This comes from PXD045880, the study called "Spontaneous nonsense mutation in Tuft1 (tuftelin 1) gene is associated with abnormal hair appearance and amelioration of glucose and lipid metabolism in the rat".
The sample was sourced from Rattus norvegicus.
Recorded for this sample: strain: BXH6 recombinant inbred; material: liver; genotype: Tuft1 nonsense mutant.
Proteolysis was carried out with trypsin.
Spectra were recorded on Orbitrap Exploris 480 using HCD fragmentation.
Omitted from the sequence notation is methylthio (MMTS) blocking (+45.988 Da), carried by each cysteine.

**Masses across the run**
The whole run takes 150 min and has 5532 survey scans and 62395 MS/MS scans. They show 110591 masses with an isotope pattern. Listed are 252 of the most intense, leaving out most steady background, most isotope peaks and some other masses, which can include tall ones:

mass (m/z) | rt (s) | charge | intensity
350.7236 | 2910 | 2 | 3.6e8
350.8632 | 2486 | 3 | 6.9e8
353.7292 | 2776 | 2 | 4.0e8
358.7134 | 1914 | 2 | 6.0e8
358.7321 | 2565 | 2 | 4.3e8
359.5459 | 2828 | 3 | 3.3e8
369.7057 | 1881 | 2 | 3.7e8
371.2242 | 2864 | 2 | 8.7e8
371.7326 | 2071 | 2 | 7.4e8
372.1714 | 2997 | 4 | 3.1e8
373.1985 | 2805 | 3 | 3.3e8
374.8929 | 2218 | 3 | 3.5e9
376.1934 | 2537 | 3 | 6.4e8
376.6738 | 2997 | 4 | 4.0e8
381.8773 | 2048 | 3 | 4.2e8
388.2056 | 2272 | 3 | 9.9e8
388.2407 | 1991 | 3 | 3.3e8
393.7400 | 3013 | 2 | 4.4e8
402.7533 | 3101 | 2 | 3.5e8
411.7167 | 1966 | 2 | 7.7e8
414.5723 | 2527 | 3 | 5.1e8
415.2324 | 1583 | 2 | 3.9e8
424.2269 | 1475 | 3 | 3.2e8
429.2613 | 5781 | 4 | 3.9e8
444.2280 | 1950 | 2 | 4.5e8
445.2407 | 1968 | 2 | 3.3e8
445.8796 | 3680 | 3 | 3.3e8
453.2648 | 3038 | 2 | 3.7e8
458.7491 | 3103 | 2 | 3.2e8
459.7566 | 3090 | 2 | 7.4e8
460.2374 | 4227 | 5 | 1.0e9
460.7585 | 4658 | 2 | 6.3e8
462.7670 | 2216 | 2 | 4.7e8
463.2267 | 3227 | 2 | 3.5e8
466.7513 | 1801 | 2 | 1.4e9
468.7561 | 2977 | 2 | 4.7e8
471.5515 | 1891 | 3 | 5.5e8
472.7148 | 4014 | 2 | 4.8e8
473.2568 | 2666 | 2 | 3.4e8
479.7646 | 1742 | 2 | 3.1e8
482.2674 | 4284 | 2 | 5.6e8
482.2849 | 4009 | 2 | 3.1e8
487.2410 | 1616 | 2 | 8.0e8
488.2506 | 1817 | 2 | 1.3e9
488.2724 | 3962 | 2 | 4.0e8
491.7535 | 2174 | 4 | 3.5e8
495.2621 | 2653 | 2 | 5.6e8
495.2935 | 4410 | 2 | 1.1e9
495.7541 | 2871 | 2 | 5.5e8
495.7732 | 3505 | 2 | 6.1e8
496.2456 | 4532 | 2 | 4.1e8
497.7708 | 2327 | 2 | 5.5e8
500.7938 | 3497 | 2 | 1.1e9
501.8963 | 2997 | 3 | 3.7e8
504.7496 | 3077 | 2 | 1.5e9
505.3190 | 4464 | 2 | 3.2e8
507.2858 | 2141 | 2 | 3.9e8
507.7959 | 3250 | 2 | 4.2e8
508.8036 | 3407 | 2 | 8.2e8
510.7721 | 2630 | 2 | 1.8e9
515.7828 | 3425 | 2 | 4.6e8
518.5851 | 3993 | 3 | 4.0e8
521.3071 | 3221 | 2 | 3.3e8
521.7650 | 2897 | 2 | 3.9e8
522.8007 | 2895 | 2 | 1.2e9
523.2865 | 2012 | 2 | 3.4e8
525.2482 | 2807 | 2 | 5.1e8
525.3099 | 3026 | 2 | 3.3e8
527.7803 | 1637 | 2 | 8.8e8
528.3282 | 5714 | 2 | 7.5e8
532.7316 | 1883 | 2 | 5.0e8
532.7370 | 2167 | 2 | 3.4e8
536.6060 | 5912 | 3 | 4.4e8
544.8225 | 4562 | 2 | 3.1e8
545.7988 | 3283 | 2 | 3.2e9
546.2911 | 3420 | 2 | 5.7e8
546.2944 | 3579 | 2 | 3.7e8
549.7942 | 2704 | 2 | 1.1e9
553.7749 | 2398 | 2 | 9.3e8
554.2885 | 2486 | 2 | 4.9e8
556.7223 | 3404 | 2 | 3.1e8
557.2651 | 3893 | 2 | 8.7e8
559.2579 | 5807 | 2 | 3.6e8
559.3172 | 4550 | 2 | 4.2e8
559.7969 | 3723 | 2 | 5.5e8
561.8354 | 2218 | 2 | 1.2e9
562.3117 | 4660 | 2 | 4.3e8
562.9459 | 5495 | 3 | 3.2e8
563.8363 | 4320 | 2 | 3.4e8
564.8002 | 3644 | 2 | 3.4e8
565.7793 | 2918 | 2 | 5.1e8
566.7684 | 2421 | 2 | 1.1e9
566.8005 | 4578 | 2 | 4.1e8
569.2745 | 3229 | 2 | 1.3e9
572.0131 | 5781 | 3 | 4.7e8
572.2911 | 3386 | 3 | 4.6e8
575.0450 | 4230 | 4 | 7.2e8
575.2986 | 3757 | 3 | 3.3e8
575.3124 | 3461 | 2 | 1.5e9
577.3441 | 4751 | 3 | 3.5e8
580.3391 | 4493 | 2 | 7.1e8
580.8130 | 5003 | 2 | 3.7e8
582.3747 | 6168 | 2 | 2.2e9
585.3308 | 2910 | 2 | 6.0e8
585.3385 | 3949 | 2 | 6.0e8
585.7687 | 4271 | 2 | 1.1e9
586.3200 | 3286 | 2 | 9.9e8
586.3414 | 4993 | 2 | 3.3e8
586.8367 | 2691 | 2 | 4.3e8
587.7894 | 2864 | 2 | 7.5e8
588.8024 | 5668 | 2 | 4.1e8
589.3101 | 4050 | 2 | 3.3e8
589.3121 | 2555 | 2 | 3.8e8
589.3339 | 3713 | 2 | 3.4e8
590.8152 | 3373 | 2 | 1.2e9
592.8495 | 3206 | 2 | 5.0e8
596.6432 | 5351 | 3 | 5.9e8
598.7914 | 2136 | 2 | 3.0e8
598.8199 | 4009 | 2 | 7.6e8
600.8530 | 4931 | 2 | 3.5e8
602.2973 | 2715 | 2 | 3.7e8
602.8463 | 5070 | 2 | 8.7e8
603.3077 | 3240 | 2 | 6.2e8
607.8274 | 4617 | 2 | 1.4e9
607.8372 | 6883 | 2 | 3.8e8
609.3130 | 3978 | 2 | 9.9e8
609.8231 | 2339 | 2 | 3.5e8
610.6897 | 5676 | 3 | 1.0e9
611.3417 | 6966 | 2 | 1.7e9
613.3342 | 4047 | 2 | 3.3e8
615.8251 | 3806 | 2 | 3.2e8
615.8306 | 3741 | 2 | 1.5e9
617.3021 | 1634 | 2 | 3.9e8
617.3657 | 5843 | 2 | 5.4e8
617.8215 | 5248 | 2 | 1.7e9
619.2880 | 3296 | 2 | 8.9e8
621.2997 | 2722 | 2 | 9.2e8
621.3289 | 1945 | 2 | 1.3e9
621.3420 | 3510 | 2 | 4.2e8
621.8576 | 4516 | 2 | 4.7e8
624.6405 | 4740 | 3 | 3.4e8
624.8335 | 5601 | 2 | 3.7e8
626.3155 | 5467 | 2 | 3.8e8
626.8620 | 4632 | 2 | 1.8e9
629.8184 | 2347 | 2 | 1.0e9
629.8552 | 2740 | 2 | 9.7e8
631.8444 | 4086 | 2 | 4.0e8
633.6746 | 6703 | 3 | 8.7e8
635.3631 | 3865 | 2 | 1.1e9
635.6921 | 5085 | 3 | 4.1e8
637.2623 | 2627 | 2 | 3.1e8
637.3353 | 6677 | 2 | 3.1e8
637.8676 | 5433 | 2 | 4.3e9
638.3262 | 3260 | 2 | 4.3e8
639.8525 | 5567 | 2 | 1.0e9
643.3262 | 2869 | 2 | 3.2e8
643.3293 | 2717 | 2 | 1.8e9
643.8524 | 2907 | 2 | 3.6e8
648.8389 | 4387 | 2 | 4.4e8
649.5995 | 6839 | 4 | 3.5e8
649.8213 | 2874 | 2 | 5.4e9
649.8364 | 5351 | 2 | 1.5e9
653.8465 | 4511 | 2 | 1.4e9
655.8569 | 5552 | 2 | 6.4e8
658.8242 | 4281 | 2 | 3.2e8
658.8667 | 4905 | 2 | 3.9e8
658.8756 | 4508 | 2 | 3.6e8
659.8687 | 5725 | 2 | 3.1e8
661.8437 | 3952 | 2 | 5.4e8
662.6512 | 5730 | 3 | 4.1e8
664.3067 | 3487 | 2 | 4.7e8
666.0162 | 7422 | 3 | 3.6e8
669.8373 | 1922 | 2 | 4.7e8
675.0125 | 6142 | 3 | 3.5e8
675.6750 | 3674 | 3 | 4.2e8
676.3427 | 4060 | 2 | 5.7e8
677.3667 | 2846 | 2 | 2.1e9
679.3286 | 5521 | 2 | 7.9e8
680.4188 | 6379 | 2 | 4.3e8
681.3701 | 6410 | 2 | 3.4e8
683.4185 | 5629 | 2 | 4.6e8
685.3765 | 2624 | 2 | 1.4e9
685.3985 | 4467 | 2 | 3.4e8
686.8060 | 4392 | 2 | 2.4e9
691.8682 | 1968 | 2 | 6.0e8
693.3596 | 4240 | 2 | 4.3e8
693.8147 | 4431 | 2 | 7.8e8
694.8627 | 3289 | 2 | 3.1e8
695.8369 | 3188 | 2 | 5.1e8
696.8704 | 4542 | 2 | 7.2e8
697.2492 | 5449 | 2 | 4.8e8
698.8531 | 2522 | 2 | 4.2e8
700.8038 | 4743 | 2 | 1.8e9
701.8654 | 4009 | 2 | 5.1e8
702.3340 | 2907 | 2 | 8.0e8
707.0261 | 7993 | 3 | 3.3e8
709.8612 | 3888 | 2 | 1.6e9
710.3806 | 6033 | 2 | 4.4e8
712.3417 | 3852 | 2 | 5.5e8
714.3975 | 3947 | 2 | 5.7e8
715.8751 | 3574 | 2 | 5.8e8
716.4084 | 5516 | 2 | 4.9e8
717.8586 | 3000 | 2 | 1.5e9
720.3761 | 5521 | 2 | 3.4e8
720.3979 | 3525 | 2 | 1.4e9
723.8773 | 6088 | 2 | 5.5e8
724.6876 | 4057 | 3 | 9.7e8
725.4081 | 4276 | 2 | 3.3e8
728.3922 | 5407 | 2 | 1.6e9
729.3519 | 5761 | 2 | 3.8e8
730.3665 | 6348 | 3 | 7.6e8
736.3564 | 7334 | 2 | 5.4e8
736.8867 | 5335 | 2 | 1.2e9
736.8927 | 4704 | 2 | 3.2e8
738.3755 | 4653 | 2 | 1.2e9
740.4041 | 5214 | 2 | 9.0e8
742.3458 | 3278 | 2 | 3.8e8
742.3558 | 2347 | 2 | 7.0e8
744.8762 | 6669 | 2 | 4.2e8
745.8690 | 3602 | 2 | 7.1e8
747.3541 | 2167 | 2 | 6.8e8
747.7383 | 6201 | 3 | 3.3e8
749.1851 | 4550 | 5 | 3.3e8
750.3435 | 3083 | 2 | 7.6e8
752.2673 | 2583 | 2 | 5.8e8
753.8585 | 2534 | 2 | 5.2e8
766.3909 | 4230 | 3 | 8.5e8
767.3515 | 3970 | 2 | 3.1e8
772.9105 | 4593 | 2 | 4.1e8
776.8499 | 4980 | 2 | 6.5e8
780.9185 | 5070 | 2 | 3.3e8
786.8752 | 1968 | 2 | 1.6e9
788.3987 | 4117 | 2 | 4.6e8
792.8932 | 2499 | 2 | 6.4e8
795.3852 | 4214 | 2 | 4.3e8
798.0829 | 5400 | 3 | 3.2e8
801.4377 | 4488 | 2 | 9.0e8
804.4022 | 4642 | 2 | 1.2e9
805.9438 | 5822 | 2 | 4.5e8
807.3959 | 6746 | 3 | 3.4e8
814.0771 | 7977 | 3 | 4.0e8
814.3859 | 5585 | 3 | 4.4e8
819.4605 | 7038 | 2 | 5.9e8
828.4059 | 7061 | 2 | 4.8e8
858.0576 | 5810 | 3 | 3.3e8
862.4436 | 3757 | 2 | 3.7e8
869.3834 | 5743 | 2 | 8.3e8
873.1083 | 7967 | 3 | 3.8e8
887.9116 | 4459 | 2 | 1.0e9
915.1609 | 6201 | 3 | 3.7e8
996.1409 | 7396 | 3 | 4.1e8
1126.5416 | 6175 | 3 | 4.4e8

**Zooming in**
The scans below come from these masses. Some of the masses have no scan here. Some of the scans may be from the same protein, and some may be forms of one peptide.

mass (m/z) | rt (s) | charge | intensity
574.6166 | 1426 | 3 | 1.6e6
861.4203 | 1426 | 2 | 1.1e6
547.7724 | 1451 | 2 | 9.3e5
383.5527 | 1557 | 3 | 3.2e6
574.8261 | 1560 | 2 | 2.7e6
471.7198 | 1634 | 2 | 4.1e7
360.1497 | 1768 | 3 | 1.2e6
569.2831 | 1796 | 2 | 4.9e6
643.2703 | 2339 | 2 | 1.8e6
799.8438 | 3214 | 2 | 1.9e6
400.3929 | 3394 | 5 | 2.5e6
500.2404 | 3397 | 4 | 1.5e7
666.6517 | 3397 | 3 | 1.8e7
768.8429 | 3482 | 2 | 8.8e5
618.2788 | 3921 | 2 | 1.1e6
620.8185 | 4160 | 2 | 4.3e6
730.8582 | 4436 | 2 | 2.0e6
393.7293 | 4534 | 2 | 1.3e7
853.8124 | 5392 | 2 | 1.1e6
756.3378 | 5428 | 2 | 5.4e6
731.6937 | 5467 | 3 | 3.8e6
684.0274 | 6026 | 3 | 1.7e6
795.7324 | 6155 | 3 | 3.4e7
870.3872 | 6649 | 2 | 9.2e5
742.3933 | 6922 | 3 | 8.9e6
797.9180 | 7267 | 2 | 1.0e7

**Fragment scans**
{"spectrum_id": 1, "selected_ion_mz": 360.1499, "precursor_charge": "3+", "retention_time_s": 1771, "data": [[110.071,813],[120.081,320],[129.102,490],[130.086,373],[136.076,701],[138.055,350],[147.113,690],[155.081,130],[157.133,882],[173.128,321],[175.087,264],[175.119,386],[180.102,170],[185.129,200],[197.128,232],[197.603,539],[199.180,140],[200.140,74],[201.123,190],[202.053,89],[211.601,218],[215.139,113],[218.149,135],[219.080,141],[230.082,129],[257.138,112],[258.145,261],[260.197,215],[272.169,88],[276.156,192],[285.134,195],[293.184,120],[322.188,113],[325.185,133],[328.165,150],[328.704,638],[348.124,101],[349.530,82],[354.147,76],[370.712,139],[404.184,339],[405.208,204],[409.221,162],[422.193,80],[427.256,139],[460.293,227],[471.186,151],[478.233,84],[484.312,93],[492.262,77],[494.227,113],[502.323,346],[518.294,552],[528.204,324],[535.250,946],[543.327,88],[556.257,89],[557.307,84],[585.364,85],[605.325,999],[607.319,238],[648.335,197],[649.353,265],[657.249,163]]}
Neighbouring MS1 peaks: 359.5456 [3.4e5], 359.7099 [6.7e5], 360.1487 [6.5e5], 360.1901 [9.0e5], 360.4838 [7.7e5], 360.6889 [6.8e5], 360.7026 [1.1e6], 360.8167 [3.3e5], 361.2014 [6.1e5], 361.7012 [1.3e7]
Best candidate: HFHEGCFR (99%)
Source protein: Four and a half LIM domains 3 (Fhl3, A0A8I6A1C9)
Annotated peaks:
mz,ion
110.071,imm. H
120.081,imm. F
175.119,y1
211.601,b3 2+
257.138,a2
285.134,b2
322.188,y2
354.147,prec-H2O 3+
404.184,b3-H2O
422.193,b3
471.186,y3
528.204,y4
657.249,y5

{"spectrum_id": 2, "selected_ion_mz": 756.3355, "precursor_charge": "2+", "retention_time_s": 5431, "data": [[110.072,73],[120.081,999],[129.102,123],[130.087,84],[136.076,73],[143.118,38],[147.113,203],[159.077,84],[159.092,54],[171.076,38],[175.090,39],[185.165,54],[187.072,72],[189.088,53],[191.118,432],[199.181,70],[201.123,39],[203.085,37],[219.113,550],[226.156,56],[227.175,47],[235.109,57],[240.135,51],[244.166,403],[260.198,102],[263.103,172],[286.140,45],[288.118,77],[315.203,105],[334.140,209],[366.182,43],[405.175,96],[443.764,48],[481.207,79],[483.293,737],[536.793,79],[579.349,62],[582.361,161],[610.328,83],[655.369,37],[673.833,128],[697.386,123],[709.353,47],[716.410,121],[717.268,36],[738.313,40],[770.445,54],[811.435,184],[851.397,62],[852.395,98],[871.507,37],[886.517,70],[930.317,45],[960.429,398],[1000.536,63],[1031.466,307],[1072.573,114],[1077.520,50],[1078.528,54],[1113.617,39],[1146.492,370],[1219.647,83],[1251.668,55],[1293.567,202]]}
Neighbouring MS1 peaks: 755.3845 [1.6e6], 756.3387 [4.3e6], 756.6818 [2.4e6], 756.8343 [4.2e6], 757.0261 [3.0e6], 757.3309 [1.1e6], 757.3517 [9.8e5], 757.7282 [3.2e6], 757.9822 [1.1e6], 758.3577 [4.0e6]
Best candidate: FAFDACNDVPAAPK (99%)
Source protein: Scaffold attachment factor B1 (Safb, O88453)
Annotated peaks:
mz,ion
120.081,imm. F
129.102,y1-H2O
130.087,y1-NH3
147.113,y1
159.077,int. DA-CO
187.072,int. DA
191.118,a2
219.113,b2
226.156,y2-H2O
235.109,int. FD-CO
240.135,int. PAA
244.166,y2
263.103,int. FD
315.203,y3
334.140,int. AFD
366.182,b3
405.175,int. AFDA
481.207,b4
483.293,y5
582.361,y6
697.386,y7
811.435,y8
930.317,b8
960.429,y9
1031.466,y10
1146.492,y11
1293.567,y12

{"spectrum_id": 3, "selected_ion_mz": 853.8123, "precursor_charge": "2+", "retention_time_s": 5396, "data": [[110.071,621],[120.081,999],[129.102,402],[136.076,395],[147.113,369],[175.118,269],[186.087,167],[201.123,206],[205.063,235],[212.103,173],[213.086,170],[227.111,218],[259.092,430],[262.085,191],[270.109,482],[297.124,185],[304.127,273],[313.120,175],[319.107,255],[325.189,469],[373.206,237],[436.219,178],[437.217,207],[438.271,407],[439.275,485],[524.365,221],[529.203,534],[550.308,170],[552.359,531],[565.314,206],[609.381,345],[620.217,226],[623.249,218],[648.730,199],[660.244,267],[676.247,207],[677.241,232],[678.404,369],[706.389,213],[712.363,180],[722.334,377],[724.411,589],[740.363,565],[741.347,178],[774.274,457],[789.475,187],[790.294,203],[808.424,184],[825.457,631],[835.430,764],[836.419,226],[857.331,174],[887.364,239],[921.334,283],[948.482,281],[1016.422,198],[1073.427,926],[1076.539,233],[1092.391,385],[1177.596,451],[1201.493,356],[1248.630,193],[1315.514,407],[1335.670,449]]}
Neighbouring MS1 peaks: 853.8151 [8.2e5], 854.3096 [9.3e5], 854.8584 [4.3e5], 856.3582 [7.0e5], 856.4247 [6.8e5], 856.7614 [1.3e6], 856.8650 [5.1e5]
Best candidate: DPGMGAM(ox)GGMGGGM(ox)GGGMF (75%) / DPGMGAMGGM(ox)GGGM(ox)GGGMF (10%) / none of these (15%)
The site of the modification is ambiguous.
Source protein: 60 kDa heat shock protein, mitochondrial (Hspd1, P63039)
Annotated peaks for the leading candidate:
mz,ion
120.081,imm. F
213.086,b2
270.109,b3
297.124,y2
529.203,b6
676.247,b7
790.294,b9
857.331,b10-CH4SO
921.334,b10
1092.391,b13

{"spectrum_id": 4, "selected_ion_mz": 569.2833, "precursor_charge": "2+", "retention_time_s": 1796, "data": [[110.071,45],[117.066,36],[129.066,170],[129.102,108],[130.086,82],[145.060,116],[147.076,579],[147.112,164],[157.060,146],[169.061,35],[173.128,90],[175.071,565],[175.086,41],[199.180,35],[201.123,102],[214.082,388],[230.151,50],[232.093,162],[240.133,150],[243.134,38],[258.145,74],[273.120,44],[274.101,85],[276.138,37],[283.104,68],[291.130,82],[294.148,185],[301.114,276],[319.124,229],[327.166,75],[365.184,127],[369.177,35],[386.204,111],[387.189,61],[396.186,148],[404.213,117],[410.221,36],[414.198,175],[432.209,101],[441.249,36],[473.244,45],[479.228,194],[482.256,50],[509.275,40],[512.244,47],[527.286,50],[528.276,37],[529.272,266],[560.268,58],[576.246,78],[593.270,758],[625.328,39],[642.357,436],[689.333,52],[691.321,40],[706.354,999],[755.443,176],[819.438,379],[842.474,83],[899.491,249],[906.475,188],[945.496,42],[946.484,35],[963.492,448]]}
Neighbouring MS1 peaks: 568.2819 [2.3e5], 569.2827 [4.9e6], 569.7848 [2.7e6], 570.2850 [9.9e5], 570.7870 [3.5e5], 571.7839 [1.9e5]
Best candidate: SSGSLLNNAM(ox)K (99%)
Source protein: Alpha-1-inhibitor 3 (A1i3, P14046) (or a close relative)
Annotated peaks:
mz,ion
117.066,int. SG-CO
129.102,y1-H2O
130.086,y1-NH3
145.060,int. SG
147.076,a2
147.112,y1
157.060,b2-H2O
173.128,int. SL-CO
175.071,b2
201.123,int. SL
214.082,b3-H2O
230.151,y2-CH4SO
232.093,b3
240.133,int. GSL-H2O
258.145,int. GSL
276.138,y2-H2O
291.130,a4
294.148,y2
301.114,b4-H2O
319.124,b4
365.184,y3
404.213,a5
410.221,y7 2+
414.198,b5-H2O
432.209,b5
473.244,y9-H2O 2+
479.228,y4
527.286,b6-H2O
529.272,y5-CH4SO
576.246,y5-NH3
593.270,y5
642.357,y6-CH4SO
689.333,y6-NH3
706.354,y6
755.443,y7-CH4SO
819.438,y7
842.474,y8-CH4SO
899.491,y9-CH4SO
906.475,y8
963.492,y9

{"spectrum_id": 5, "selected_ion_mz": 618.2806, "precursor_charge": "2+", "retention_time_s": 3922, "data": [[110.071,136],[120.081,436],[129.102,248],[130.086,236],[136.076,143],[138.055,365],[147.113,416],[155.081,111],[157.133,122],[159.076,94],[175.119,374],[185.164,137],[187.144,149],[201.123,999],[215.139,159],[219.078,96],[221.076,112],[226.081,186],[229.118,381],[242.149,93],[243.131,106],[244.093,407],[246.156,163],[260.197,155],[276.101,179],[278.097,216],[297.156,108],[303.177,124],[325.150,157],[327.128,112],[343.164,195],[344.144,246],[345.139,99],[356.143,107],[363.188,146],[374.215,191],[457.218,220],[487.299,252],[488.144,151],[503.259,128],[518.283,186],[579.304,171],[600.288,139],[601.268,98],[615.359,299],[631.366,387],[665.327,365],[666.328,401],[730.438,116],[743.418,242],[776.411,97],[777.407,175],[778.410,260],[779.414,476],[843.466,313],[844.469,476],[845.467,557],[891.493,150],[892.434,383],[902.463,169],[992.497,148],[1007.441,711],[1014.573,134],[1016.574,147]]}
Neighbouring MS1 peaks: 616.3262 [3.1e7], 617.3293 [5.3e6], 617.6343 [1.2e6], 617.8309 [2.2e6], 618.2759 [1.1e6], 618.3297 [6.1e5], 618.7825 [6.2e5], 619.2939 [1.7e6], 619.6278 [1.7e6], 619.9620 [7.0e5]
Best candidate: DLDCQQLQAR (99%)
Source protein: Early endosome antigen 1 (Eea1, A0A8I6AIN6)
Annotated peaks:
mz,ion
175.119,y1
201.123,a2
229.118,b2
246.156,y2
344.144,b3
374.215,y3
487.299,y4
615.359,y5
743.418,y6
1007.441,y8

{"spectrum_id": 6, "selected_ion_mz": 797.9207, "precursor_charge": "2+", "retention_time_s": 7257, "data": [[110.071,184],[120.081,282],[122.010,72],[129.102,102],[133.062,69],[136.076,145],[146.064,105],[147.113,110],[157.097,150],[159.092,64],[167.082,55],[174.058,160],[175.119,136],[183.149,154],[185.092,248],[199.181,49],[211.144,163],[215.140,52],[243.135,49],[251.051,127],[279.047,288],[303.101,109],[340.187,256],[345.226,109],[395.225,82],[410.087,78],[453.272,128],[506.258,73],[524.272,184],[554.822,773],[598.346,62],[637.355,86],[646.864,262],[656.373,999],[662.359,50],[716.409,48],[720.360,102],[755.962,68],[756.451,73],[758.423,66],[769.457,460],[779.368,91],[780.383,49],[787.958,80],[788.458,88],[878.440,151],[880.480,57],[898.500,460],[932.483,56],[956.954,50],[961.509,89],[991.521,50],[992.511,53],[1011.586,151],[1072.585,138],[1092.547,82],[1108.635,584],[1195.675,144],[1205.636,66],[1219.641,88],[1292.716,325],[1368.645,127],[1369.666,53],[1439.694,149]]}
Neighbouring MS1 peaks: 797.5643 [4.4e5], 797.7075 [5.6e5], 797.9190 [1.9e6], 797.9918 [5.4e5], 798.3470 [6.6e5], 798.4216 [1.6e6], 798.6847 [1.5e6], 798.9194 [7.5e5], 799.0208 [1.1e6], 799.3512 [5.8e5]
Best candidate: (ac)-MEPSPLELPVDAVR (90%)
Source protein: Kynureninase (Kynu, P70712)
Annotated peaks:
mz,ion
146.064,a1
157.097,int. PS-CO
167.082,int. PS-H2O
174.058,b1
175.119,y1
183.149,int. PL-CO
185.092,int. PS
211.144,int. PL
215.140,int. LE-CO
243.135,int. LE
303.101,b2
340.187,int. PLE
345.226,y3
453.272,int. PLEL
524.272,int. PSPLE
554.822,y10 2+
637.355,int. PSPLEL
646.864,y12 2+
656.373,y6
769.457,y7
898.500,y8
1011.586,y9
1108.635,y10
1195.675,y11
1292.716,y12
Probable co-eluting peptide: CEMASTGEVACFGEGIHTAFLK/3 at m/z 798.35, with y1 147.113, b2 279.047, b3 410.087, y6 716.409, y10 1072.585, y11 1219.641, y12 1368.645

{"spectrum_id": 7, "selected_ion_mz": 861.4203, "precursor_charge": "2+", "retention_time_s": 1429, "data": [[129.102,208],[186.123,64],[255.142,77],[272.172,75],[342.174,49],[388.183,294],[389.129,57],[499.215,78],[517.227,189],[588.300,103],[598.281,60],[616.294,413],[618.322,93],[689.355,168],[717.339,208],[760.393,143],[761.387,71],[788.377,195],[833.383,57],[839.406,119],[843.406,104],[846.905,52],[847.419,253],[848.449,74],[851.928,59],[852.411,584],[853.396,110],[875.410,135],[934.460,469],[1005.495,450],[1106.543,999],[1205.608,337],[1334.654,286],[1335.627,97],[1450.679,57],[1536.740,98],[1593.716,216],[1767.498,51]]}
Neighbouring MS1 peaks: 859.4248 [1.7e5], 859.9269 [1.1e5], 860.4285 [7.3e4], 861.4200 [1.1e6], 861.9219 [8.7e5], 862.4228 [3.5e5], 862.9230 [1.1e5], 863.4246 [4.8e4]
Best candidate: KGSDEVTASSAATGTSPR (99%)
Source protein: Calpastatin (Cast, P27321)
Annotated peaks:
mz,ion
186.123,b2
255.142,b3-H2O
272.172,y2
342.174,y3-NH3
388.183,b4
389.129,int. GSDE
499.215,b5-H2O
517.227,b5
588.300,a6
598.281,b6-H2O
616.294,b6
618.322,y6
689.355,y7
717.339,b7
760.393,y8
788.377,b8
847.419,y9
852.411,prec-H2O 2+
875.410,b9
934.460,y10
1005.495,y11
1106.543,y12
1205.608,y13
1334.654,y14
1450.679,b16
1593.716,y17

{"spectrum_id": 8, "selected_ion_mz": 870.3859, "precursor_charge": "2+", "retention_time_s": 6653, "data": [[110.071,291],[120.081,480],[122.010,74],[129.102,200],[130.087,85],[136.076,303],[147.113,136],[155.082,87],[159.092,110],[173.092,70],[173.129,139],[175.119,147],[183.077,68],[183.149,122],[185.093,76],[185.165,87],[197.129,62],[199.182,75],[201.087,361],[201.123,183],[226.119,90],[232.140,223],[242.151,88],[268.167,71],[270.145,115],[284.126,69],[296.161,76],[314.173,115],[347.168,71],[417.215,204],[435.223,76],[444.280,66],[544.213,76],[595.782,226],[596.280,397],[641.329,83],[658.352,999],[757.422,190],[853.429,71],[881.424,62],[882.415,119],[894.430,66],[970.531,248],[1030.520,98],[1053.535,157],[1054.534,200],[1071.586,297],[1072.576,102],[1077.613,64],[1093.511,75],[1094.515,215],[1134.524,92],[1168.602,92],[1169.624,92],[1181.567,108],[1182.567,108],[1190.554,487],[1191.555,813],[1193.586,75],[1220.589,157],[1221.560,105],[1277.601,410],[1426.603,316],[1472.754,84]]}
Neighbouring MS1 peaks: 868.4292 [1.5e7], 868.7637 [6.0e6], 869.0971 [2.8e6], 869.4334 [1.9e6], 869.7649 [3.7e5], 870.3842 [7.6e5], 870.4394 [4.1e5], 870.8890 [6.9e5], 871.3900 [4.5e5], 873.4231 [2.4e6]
Best candidate: EALCGCTVNVPTLDGR (99%)
Source protein: DnaJ heat shock protein family (Hsp40) member B1 (Dnajb1, D3ZUU5)
Annotated peaks:
mz,ion
173.092,a2
175.119,y1
183.077,b2-H2O
201.087,b2
232.140,y2
296.161,b3-H2O
314.173,b3
347.168,y3
641.329,y6-NH3
658.352,y6
757.422,y7
970.531,y9
1071.586,y10
1220.589,y11
1277.601,y12
1426.603,y13

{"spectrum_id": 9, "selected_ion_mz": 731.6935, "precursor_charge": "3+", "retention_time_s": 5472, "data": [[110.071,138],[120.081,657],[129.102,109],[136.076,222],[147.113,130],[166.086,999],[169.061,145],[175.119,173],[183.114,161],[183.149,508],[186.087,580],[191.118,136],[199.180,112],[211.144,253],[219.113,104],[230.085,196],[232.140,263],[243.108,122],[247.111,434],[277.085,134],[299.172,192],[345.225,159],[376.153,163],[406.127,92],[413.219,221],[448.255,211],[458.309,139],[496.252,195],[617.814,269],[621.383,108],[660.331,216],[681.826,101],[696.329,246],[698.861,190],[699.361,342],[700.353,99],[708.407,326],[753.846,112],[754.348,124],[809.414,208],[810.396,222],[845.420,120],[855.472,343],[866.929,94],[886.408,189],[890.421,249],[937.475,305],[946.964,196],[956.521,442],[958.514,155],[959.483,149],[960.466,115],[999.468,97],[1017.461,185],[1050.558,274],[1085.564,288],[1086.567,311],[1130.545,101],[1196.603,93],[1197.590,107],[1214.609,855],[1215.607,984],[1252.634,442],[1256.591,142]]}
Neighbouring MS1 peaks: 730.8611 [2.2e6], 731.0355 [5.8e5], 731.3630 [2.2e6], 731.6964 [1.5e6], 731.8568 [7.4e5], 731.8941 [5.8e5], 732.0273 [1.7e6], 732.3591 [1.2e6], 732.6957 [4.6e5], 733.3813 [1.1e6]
Best candidate: FANQILSYGAELDADHPGFK (90%)
Source protein: Phenylalanine-4-hydroxylase (Pah, P04176)
Annotated peaks:
mz,ion
110.071,imm. H
120.081,imm. F
129.102,y1-H2O
136.076,imm. Y
147.113,y1
191.118,a2
219.113,b2
448.255,y4
753.846,y14 2+
754.348,y7-NH3
810.396,y15 2+
866.929,y16 2+
886.408,y8
937.475,b8
1256.591,y12

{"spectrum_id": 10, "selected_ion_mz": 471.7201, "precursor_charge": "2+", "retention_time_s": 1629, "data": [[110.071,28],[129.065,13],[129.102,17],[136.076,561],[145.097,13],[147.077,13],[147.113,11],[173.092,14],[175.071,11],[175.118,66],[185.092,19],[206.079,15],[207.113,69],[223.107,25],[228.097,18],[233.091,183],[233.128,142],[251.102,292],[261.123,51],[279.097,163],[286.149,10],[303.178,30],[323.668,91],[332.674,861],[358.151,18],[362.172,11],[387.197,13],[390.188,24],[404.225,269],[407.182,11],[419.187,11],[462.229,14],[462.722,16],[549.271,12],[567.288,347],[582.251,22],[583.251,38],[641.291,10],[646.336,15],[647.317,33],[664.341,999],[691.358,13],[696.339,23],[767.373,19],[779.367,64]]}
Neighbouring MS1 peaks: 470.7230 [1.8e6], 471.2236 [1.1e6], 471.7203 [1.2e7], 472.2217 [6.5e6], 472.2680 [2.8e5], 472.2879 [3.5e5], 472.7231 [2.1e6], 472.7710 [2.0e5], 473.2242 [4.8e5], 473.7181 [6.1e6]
Best candidate: YDPYTQR (99%)
Source protein: Phenylalanine-4-hydroxylase (Pah, P04176) (or a close relative)
Annotated peaks:
mz,ion
136.076,imm. Y
175.118,y1
233.128,int. PY-CO
251.102,a2
261.123,int. PY
279.097,b2
286.149,y2-NH3
303.178,y2
323.668,y5-H2O 2+
332.674,y5 2+
362.172,int. PYT
387.197,y3-NH3
390.188,y6 2+
404.225,y3
567.288,y4
646.336,y5-H2O
647.317,y5-NH3
664.341,y5
779.367,y6

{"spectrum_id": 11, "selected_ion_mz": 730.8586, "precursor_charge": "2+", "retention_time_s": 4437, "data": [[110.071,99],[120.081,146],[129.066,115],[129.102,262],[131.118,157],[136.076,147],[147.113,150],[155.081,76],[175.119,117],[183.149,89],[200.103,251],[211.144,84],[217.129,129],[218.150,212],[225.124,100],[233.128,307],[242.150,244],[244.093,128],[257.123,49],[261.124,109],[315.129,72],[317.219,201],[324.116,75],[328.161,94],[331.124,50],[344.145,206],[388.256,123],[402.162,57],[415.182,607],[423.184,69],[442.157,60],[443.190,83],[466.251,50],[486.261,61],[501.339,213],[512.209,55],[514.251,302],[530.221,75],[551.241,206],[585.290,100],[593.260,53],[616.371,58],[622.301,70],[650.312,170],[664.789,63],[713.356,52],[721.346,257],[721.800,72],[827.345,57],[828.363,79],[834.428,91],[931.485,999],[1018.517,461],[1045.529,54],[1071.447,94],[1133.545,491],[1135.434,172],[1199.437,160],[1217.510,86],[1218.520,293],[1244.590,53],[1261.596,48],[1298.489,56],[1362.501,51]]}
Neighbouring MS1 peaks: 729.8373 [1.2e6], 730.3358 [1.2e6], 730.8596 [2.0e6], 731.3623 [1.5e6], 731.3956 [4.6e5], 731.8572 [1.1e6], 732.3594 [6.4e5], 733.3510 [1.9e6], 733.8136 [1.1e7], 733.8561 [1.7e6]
Best candidate: AGAQDSPLAVQVCR (99%)
Source protein: Growth factor receptor-bound protein 14 (Grb14, O88900)
Annotated peaks:
mz,ion
129.066,b2
175.119,y1
200.103,b3
257.123,int. GAQ
315.129,int. AQD
324.116,y2
328.161,b4
331.124,int. QDS
402.162,int. AQDS
423.184,y3
443.190,b5
466.251,y8 2+
512.209,b6-H2O
530.221,b6
551.241,y4
622.301,y11-H2O 2+
650.312,y5
721.346,y6
834.428,y7
931.485,y8
1018.517,y9
1133.545,y10
1261.596,y11

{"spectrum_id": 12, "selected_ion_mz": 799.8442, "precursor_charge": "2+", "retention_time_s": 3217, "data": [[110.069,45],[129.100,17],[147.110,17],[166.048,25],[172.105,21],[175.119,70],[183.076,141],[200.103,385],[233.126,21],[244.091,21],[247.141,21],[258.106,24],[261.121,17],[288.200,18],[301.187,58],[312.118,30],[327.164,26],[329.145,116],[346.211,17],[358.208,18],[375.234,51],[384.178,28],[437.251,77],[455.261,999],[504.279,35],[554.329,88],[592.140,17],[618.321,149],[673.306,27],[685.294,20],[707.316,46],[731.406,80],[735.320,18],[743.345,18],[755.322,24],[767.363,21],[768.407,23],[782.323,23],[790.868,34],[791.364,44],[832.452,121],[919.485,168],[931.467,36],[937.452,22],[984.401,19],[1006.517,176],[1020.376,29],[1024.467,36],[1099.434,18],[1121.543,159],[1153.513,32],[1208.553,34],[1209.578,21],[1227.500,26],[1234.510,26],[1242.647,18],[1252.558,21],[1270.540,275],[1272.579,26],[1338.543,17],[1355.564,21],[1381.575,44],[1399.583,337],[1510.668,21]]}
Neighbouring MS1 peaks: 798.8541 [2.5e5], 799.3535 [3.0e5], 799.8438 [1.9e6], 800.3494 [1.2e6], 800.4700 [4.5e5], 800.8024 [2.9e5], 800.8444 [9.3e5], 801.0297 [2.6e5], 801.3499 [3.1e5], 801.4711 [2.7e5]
Best candidate: AQECDSSTLNESIR (99%)
Source protein: Protein YIPF6 (Yipf6, Q4QQU5)
Annotated peaks:
mz,ion
172.105,a2
175.119,y1
183.076,b2-NH3
200.103,b2
244.091,int. NE
258.106,int. QE
288.200,y2
312.118,b3-NH3
329.145,b3
358.208,y3-NH3
375.234,y3
504.279,y4
618.321,y5
731.406,y6
755.322,y13-H2O 2+
832.452,y7
919.485,y8
1006.517,y9
1121.543,y10
1270.540,y11
1381.575,y12-H2O
1399.583,y12

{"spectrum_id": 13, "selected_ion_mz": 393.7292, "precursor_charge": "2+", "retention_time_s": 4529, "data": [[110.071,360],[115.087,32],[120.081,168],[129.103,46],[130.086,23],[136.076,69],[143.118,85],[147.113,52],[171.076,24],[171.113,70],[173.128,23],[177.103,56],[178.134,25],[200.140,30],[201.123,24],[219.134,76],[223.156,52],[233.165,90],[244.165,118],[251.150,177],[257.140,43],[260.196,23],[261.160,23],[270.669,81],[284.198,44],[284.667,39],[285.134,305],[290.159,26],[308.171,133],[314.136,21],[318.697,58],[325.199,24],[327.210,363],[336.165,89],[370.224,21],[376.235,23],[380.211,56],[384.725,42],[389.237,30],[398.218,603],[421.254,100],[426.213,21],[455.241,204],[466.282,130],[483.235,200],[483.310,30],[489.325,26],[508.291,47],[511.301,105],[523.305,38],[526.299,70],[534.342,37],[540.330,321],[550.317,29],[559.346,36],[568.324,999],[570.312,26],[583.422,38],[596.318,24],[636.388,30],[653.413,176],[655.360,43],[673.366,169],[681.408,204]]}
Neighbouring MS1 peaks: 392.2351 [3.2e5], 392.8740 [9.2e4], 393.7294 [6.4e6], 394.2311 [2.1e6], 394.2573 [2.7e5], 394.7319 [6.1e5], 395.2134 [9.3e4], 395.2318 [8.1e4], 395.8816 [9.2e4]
Best candidate: LFHLGLS (99%)
Source protein: Sulfide:quinone oxidoreductase, mitochondrial (Sqor, A0A9K3Y7D1)
Annotated peaks:
mz,ion
110.071,imm. H
120.081,imm. F
143.118,int. LG-CO
171.113,int. LG
201.123,y2-H2O
219.134,y2
223.156,int. HL-CO
233.165,a2
251.150,int. HL
257.140,int. FH-CO
261.160,b2
284.198,int. LGL
284.667,b5 2+
285.134,int. FH
308.171,int. HLG
370.224,a3
380.211,b3-H2O
384.725,prec-H2O 2+
389.237,y4
398.218,b3
421.254,int. HLGL
455.241,int. FHLG
483.310,a4
508.291,y5-H2O
511.301,b4
526.299,y5
540.330,a5
550.317,b5-H2O
568.324,b5
653.413,a6
655.360,y6-H2O
673.366,y6
681.408,b6

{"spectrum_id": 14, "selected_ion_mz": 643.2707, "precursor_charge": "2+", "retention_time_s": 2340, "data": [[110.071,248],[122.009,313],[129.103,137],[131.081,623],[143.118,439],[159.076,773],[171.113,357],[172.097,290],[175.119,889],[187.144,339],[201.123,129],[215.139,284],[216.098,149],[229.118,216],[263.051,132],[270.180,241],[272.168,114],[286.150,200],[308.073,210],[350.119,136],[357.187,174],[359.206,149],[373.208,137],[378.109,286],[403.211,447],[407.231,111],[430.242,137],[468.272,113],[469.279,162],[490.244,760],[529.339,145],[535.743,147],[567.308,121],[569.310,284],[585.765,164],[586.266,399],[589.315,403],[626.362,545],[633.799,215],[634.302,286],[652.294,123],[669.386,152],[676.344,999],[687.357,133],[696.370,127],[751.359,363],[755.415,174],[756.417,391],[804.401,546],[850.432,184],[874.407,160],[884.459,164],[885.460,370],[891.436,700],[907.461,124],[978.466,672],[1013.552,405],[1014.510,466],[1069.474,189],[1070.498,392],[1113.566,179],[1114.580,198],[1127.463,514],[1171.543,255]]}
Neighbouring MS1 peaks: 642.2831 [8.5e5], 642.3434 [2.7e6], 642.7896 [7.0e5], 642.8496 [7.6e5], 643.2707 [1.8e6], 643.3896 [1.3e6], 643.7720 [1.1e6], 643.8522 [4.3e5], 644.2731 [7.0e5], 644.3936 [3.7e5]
Best candidate: SACSSQSVSPMR (99%)
Source protein: Growth factor receptor-bound protein 14 (Grb14, O88900)
Annotated peaks:
mz,ion
131.081,a2
159.076,b2
175.119,y1
308.073,b3
403.211,y3
490.244,y4
589.315,y5
676.344,y6
804.401,y7
874.407,y8-NH3
891.436,y8
978.466,y9
1127.463,y10

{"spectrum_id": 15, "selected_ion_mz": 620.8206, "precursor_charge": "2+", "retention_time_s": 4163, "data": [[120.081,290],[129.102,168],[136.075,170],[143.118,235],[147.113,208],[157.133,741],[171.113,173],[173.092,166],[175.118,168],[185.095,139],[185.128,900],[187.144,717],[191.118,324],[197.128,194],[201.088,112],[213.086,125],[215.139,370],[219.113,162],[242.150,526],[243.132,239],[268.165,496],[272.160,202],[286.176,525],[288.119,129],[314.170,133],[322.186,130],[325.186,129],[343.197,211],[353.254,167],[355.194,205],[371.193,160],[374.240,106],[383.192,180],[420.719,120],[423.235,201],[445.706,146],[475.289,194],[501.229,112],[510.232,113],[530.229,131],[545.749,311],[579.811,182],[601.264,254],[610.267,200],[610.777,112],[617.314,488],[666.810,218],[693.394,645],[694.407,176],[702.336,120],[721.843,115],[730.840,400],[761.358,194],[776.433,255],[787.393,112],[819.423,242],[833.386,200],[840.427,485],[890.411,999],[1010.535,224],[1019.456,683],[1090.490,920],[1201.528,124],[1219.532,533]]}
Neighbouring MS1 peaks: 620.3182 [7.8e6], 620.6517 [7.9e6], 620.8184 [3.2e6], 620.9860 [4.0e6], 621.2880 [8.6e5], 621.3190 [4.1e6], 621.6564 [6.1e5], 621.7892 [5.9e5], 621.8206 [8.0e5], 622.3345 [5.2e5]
Best candidate: ETGLM(ox)AFTNLK (99%)
Source protein: Alpha-1-inhibitor 3 (A1i3, P14046)
Annotated peaks:
mz,ion
120.081,imm. F
129.102,y1-H2O
147.113,y1
213.086,b2-H2O
288.119,b3
374.240,y3
383.192,b4-H2O
420.719,y7 2+
475.289,y4
530.229,b5-H2O
601.264,b6-H2O
693.394,y6
776.433,y7-CH4SO
840.427,y7
1010.535,y9

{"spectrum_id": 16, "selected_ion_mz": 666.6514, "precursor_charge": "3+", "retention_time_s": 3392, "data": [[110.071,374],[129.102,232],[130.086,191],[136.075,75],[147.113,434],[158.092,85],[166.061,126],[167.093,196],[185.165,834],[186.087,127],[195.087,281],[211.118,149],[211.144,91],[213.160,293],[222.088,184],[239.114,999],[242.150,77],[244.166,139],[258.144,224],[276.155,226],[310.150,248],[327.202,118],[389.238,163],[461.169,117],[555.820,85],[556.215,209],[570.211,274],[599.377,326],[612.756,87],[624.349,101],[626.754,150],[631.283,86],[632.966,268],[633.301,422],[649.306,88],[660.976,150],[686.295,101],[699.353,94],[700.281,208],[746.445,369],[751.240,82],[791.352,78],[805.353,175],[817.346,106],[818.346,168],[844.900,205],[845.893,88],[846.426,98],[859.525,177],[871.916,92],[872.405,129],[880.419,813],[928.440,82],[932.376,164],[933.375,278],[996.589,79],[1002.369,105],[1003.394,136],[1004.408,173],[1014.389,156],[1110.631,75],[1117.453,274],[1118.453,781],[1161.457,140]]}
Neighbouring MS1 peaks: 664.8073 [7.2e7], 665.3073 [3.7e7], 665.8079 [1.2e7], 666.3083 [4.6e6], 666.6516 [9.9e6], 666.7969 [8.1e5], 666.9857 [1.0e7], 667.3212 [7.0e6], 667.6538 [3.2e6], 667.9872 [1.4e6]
Best candidate: THACYEHNHIFPLLEK (99%)
Source protein: Phenylalanine-4-hydroxylase (Pah, P04176)
Annotated peaks:
mz,ion
110.071,imm. H
129.102,y1-H2O
130.086,y1-NH3
136.075,imm. Y
147.113,y1
211.118,a2
211.144,int. PL
239.114,b2
258.144,y2-H2O
276.155,y2
310.150,b3
389.238,y3
555.820,y9 2+
570.211,b9 2+
599.377,y5
624.349,y10 2+
626.754,b10 2+
632.966,y15 3+
633.301,y15 3+ isotope
660.976,prec-NH3 3+
700.281,b11 2+
746.445,y6
805.353,b13 2+
844.900,y13 2+
859.525,y7
880.419,y14 2+
996.589,y8
1110.631,y9

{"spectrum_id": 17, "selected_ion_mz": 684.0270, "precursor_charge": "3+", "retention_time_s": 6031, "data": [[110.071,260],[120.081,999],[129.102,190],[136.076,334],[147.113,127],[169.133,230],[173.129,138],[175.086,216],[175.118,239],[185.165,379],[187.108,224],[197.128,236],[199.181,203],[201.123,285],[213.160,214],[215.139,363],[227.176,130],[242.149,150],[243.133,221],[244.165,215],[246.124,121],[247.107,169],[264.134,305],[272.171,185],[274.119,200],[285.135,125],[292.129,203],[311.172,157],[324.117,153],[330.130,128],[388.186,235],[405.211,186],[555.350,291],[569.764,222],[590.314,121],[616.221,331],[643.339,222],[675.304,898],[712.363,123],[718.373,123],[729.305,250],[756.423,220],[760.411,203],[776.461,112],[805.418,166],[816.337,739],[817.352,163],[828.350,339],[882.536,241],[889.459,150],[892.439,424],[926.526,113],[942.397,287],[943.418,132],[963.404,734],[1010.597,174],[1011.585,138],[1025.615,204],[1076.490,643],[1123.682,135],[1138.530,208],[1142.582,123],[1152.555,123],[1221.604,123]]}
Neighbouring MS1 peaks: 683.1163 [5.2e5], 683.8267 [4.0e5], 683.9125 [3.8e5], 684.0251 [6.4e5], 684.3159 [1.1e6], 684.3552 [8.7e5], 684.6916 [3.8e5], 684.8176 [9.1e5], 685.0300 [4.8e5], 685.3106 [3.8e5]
Best candidate: VLSLETSVSELSSQLNESK (90%)
Source protein: Early endosome antigen 1 (Eea1, A0A8I6AIN6)
Annotated peaks:
mz,ion
129.102,y1-H2O
147.113,y1
185.165,a2
213.160,b2
590.314,y5
718.373,y6
892.439,y8
1221.604,y11
Probable co-eluting peptide: QYLFSLYECR/2 at m/z 684.32, with y1 175.118, b2 292.129, y2 324.117, b3 405.211, y4 616.221, y5 729.305, y6 816.337, y7 963.404, y8 1076.490

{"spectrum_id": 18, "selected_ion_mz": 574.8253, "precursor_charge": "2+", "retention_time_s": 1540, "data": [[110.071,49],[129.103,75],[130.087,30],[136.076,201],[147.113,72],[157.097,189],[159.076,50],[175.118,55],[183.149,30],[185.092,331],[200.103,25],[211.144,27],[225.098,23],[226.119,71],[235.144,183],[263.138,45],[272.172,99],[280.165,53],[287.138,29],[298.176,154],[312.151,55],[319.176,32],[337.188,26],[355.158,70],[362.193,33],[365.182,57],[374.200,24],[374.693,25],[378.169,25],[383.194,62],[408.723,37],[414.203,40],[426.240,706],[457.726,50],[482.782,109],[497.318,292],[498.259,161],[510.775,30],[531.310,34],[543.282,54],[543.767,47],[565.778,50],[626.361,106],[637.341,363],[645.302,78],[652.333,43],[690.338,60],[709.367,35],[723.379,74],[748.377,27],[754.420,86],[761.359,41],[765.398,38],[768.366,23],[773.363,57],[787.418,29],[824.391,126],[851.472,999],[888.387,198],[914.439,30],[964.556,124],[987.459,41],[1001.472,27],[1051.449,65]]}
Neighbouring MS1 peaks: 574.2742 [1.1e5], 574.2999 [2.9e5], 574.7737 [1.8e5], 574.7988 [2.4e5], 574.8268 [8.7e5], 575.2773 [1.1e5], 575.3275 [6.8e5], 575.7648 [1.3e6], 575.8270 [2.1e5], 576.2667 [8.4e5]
Best candidate: SPLPQEPPRK (99%)
Source protein: Alpha-1-inhibitor 3 (A1i3, P14046)
Annotated peaks:
mz,ion
129.103,y1-H2O
130.087,y1-NH3
147.113,y1
157.097,a2
183.149,int. PL-CO
185.092,b2
211.144,int. PL
226.119,int. PQ
280.165,b3-H2O
298.176,b3
426.240,y7 2+
482.782,y8 2+
497.318,y4
531.310,y9 2+
626.361,y5
652.333,b6
754.420,y6
851.472,y7
964.556,y8

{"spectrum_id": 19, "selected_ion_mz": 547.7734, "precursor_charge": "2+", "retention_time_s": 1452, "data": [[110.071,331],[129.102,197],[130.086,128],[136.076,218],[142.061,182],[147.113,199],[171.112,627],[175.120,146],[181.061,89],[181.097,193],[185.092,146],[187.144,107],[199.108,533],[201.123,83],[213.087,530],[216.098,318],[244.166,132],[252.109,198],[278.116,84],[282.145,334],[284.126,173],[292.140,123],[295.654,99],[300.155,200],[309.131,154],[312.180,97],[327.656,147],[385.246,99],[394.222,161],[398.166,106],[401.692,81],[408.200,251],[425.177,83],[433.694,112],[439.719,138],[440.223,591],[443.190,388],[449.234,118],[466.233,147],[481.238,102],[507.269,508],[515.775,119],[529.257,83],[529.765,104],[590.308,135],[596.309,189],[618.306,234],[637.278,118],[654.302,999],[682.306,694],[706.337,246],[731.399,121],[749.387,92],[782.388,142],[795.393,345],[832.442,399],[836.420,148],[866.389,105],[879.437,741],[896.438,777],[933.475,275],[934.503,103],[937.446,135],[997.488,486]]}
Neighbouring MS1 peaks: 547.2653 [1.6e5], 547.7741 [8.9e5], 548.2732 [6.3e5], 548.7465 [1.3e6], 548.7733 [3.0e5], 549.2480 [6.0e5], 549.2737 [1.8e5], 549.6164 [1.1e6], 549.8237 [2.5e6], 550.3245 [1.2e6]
Best candidate: SQPWFHHR (90%)
Source protein: Growth factor receptor-bound protein 14 (Grb14, O88900)
Annotated peaks:
mz,ion
110.071,imm. H
175.120,y1
216.098,b2
312.180,y2
440.223,y6 2+
449.234,y3
596.309,y4
782.388,y5
879.437,y6
Probable co-eluting peptide: PTTLSETM(ox)AK/2 at m/z 547.77, with y1 147.113, b2 199.108, b3 300.155, y4 466.233, y6 682.306, y7 795.393, y8 896.438, y9 997.488

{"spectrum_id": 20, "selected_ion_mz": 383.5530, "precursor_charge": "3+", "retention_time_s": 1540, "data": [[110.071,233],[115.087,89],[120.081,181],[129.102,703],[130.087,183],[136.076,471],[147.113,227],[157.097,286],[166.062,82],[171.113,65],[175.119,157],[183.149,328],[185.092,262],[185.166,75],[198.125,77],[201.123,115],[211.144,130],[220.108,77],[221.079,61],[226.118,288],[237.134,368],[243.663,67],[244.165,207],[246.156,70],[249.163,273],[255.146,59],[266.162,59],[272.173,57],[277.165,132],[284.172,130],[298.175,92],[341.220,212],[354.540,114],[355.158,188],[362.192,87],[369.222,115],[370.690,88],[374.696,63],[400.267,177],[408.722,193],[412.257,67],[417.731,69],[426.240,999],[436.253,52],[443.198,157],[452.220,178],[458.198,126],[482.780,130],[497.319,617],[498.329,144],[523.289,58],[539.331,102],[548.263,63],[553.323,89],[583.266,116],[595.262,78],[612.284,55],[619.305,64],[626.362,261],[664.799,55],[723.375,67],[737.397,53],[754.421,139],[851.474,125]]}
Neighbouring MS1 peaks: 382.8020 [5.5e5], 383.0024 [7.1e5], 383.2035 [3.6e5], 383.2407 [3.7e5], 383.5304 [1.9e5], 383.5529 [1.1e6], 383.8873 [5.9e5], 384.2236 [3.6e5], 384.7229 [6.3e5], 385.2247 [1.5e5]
Same neutral mass as scan 18, at another charge and at about the same time. The peaks in common include that scan's b3, y1, y4, y5, y6, y7, y7 2+ and y8 2+.
Best candidate: SPLPQEPPRK (99%)
Source protein: Alpha-1-inhibitor 3 (A1i3, P14046)
Annotated peaks:
mz,ion
129.102,y1-H2O
130.087,y1-NH3
147.113,y1
157.097,a2
185.092,b2
249.163,y4 2+
298.175,b3
354.540,y9 3+
400.267,y3
417.731,y7-NH3 2+
426.240,y7 2+
436.253,int. PLPQ
482.780,y8 2+
497.319,y4
523.289,b5
626.362,y5
737.397,y6-NH3
754.421,y6
851.474,y7

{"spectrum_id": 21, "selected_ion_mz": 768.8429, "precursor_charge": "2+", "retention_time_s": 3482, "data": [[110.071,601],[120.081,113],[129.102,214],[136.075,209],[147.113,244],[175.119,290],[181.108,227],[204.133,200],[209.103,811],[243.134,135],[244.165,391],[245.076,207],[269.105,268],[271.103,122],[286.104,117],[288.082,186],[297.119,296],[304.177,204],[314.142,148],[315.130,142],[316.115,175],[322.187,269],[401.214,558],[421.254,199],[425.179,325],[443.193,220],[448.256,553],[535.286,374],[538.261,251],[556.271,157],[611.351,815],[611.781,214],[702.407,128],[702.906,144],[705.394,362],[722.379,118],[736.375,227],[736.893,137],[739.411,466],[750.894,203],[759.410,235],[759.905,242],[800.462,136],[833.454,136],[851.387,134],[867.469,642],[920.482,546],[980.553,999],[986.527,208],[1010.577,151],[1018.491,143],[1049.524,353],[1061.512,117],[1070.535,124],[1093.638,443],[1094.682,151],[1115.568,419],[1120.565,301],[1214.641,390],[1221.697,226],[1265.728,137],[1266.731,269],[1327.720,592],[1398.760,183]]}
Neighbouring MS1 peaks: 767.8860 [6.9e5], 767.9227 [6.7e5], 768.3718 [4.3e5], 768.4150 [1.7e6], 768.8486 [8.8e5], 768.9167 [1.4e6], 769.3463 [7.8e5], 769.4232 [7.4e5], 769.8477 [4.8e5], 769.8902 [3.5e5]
Best candidate: GDDEAESQGLSPFGK (99%)
Source protein: Dipeptidase 1 (Dpep1, P31430)
Annotated peaks:
mz,ion
120.081,imm. F
129.102,y1-H2O
147.113,y1
204.133,y2
288.082,b3
448.256,y4
535.286,y5
705.394,y7
833.454,y8
920.482,y9
1049.524,y10
1120.565,y11

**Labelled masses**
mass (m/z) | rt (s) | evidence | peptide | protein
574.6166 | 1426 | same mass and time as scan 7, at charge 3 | KGSDEVTASSAATGTSPR | Cast
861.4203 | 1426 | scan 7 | KGSDEVTASSAATGTSPR | Cast
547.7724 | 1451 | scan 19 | SQPWFHHR | Grb14
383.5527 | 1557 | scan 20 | SPLPQEPPRK | A1i3
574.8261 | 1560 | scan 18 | SPLPQEPPRK | A1i3
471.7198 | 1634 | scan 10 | YDPYTQR | Pah (or a close relative)
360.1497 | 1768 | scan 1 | HFHEGCFR | Fhl3
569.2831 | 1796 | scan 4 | SSGSLLNNAM(ox)K | A1i3 (or a close relative)
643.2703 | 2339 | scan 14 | SACSSQSVSPMR | Grb14
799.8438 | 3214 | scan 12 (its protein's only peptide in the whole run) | AQECDSSTLNESIR | Yipf6 (rests on one peptide)
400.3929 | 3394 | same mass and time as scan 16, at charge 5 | THACYEHNHIFPLLEK | Pah
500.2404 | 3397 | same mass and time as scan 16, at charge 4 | THACYEHNHIFPLLEK | Pah
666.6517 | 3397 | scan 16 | THACYEHNHIFPLLEK | Pah
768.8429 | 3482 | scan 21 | GDDEAESQGLSPFGK | Dpep1
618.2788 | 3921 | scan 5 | DLDCQQLQAR | Eea1
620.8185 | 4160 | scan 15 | ETGLM(ox)AFTNLK | A1i3
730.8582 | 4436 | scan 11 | AGAQDSPLAVQVCR | Grb14
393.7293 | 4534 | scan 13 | LFHLGLS | Sqor
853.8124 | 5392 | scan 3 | DPGMGAM(ox)GGMGGGM(ox)GGGMF (site uncertain) | Hspd1
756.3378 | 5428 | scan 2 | FAFDACNDVPAAPK | Safb
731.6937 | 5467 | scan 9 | FANQILSYGAELDADHPGFK | Pah
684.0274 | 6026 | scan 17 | VLSLETSVSELSSQLNESK | Eea1
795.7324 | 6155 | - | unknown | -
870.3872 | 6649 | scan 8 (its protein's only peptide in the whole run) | EALCGCTVNVPTLDGR | Dnajb1 (rests on one peptide)
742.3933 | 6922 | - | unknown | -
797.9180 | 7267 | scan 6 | (ac)-MEPSPLELPVDAVR | Kynu

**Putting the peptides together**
- Scans 4, 15, 18 and 20: 3 peptides of Alpha-1-inhibitor 3 (A1i3, P14046). These scans cover residues 661-671, 713-722 and 1085-1095 of its 1477 residues. 1 of the peptides could also come from a close relative.
- Scans 5 and 17: 2 peptides of Early endosome antigen 1 (Eea1, A0A8I6AIN6). These scans cover residues 490-499 and 763-781 of its 1558 residues.
- Scans 9, 10 and 16: 3 peptides of Phenylalanine-4-hydroxylase (Pah, P04176). These scans cover residues 131-150, 200-215 and 414-420 of its 453 residues. 1 of the peptides could also come from a close relative.
- Scans 11, 14 and 19: 3 peptides of Growth factor receptor-bound protein 14 (Grb14, O88900). These scans cover residues 15-28, 356-367 and 434-441 of its 538 residues.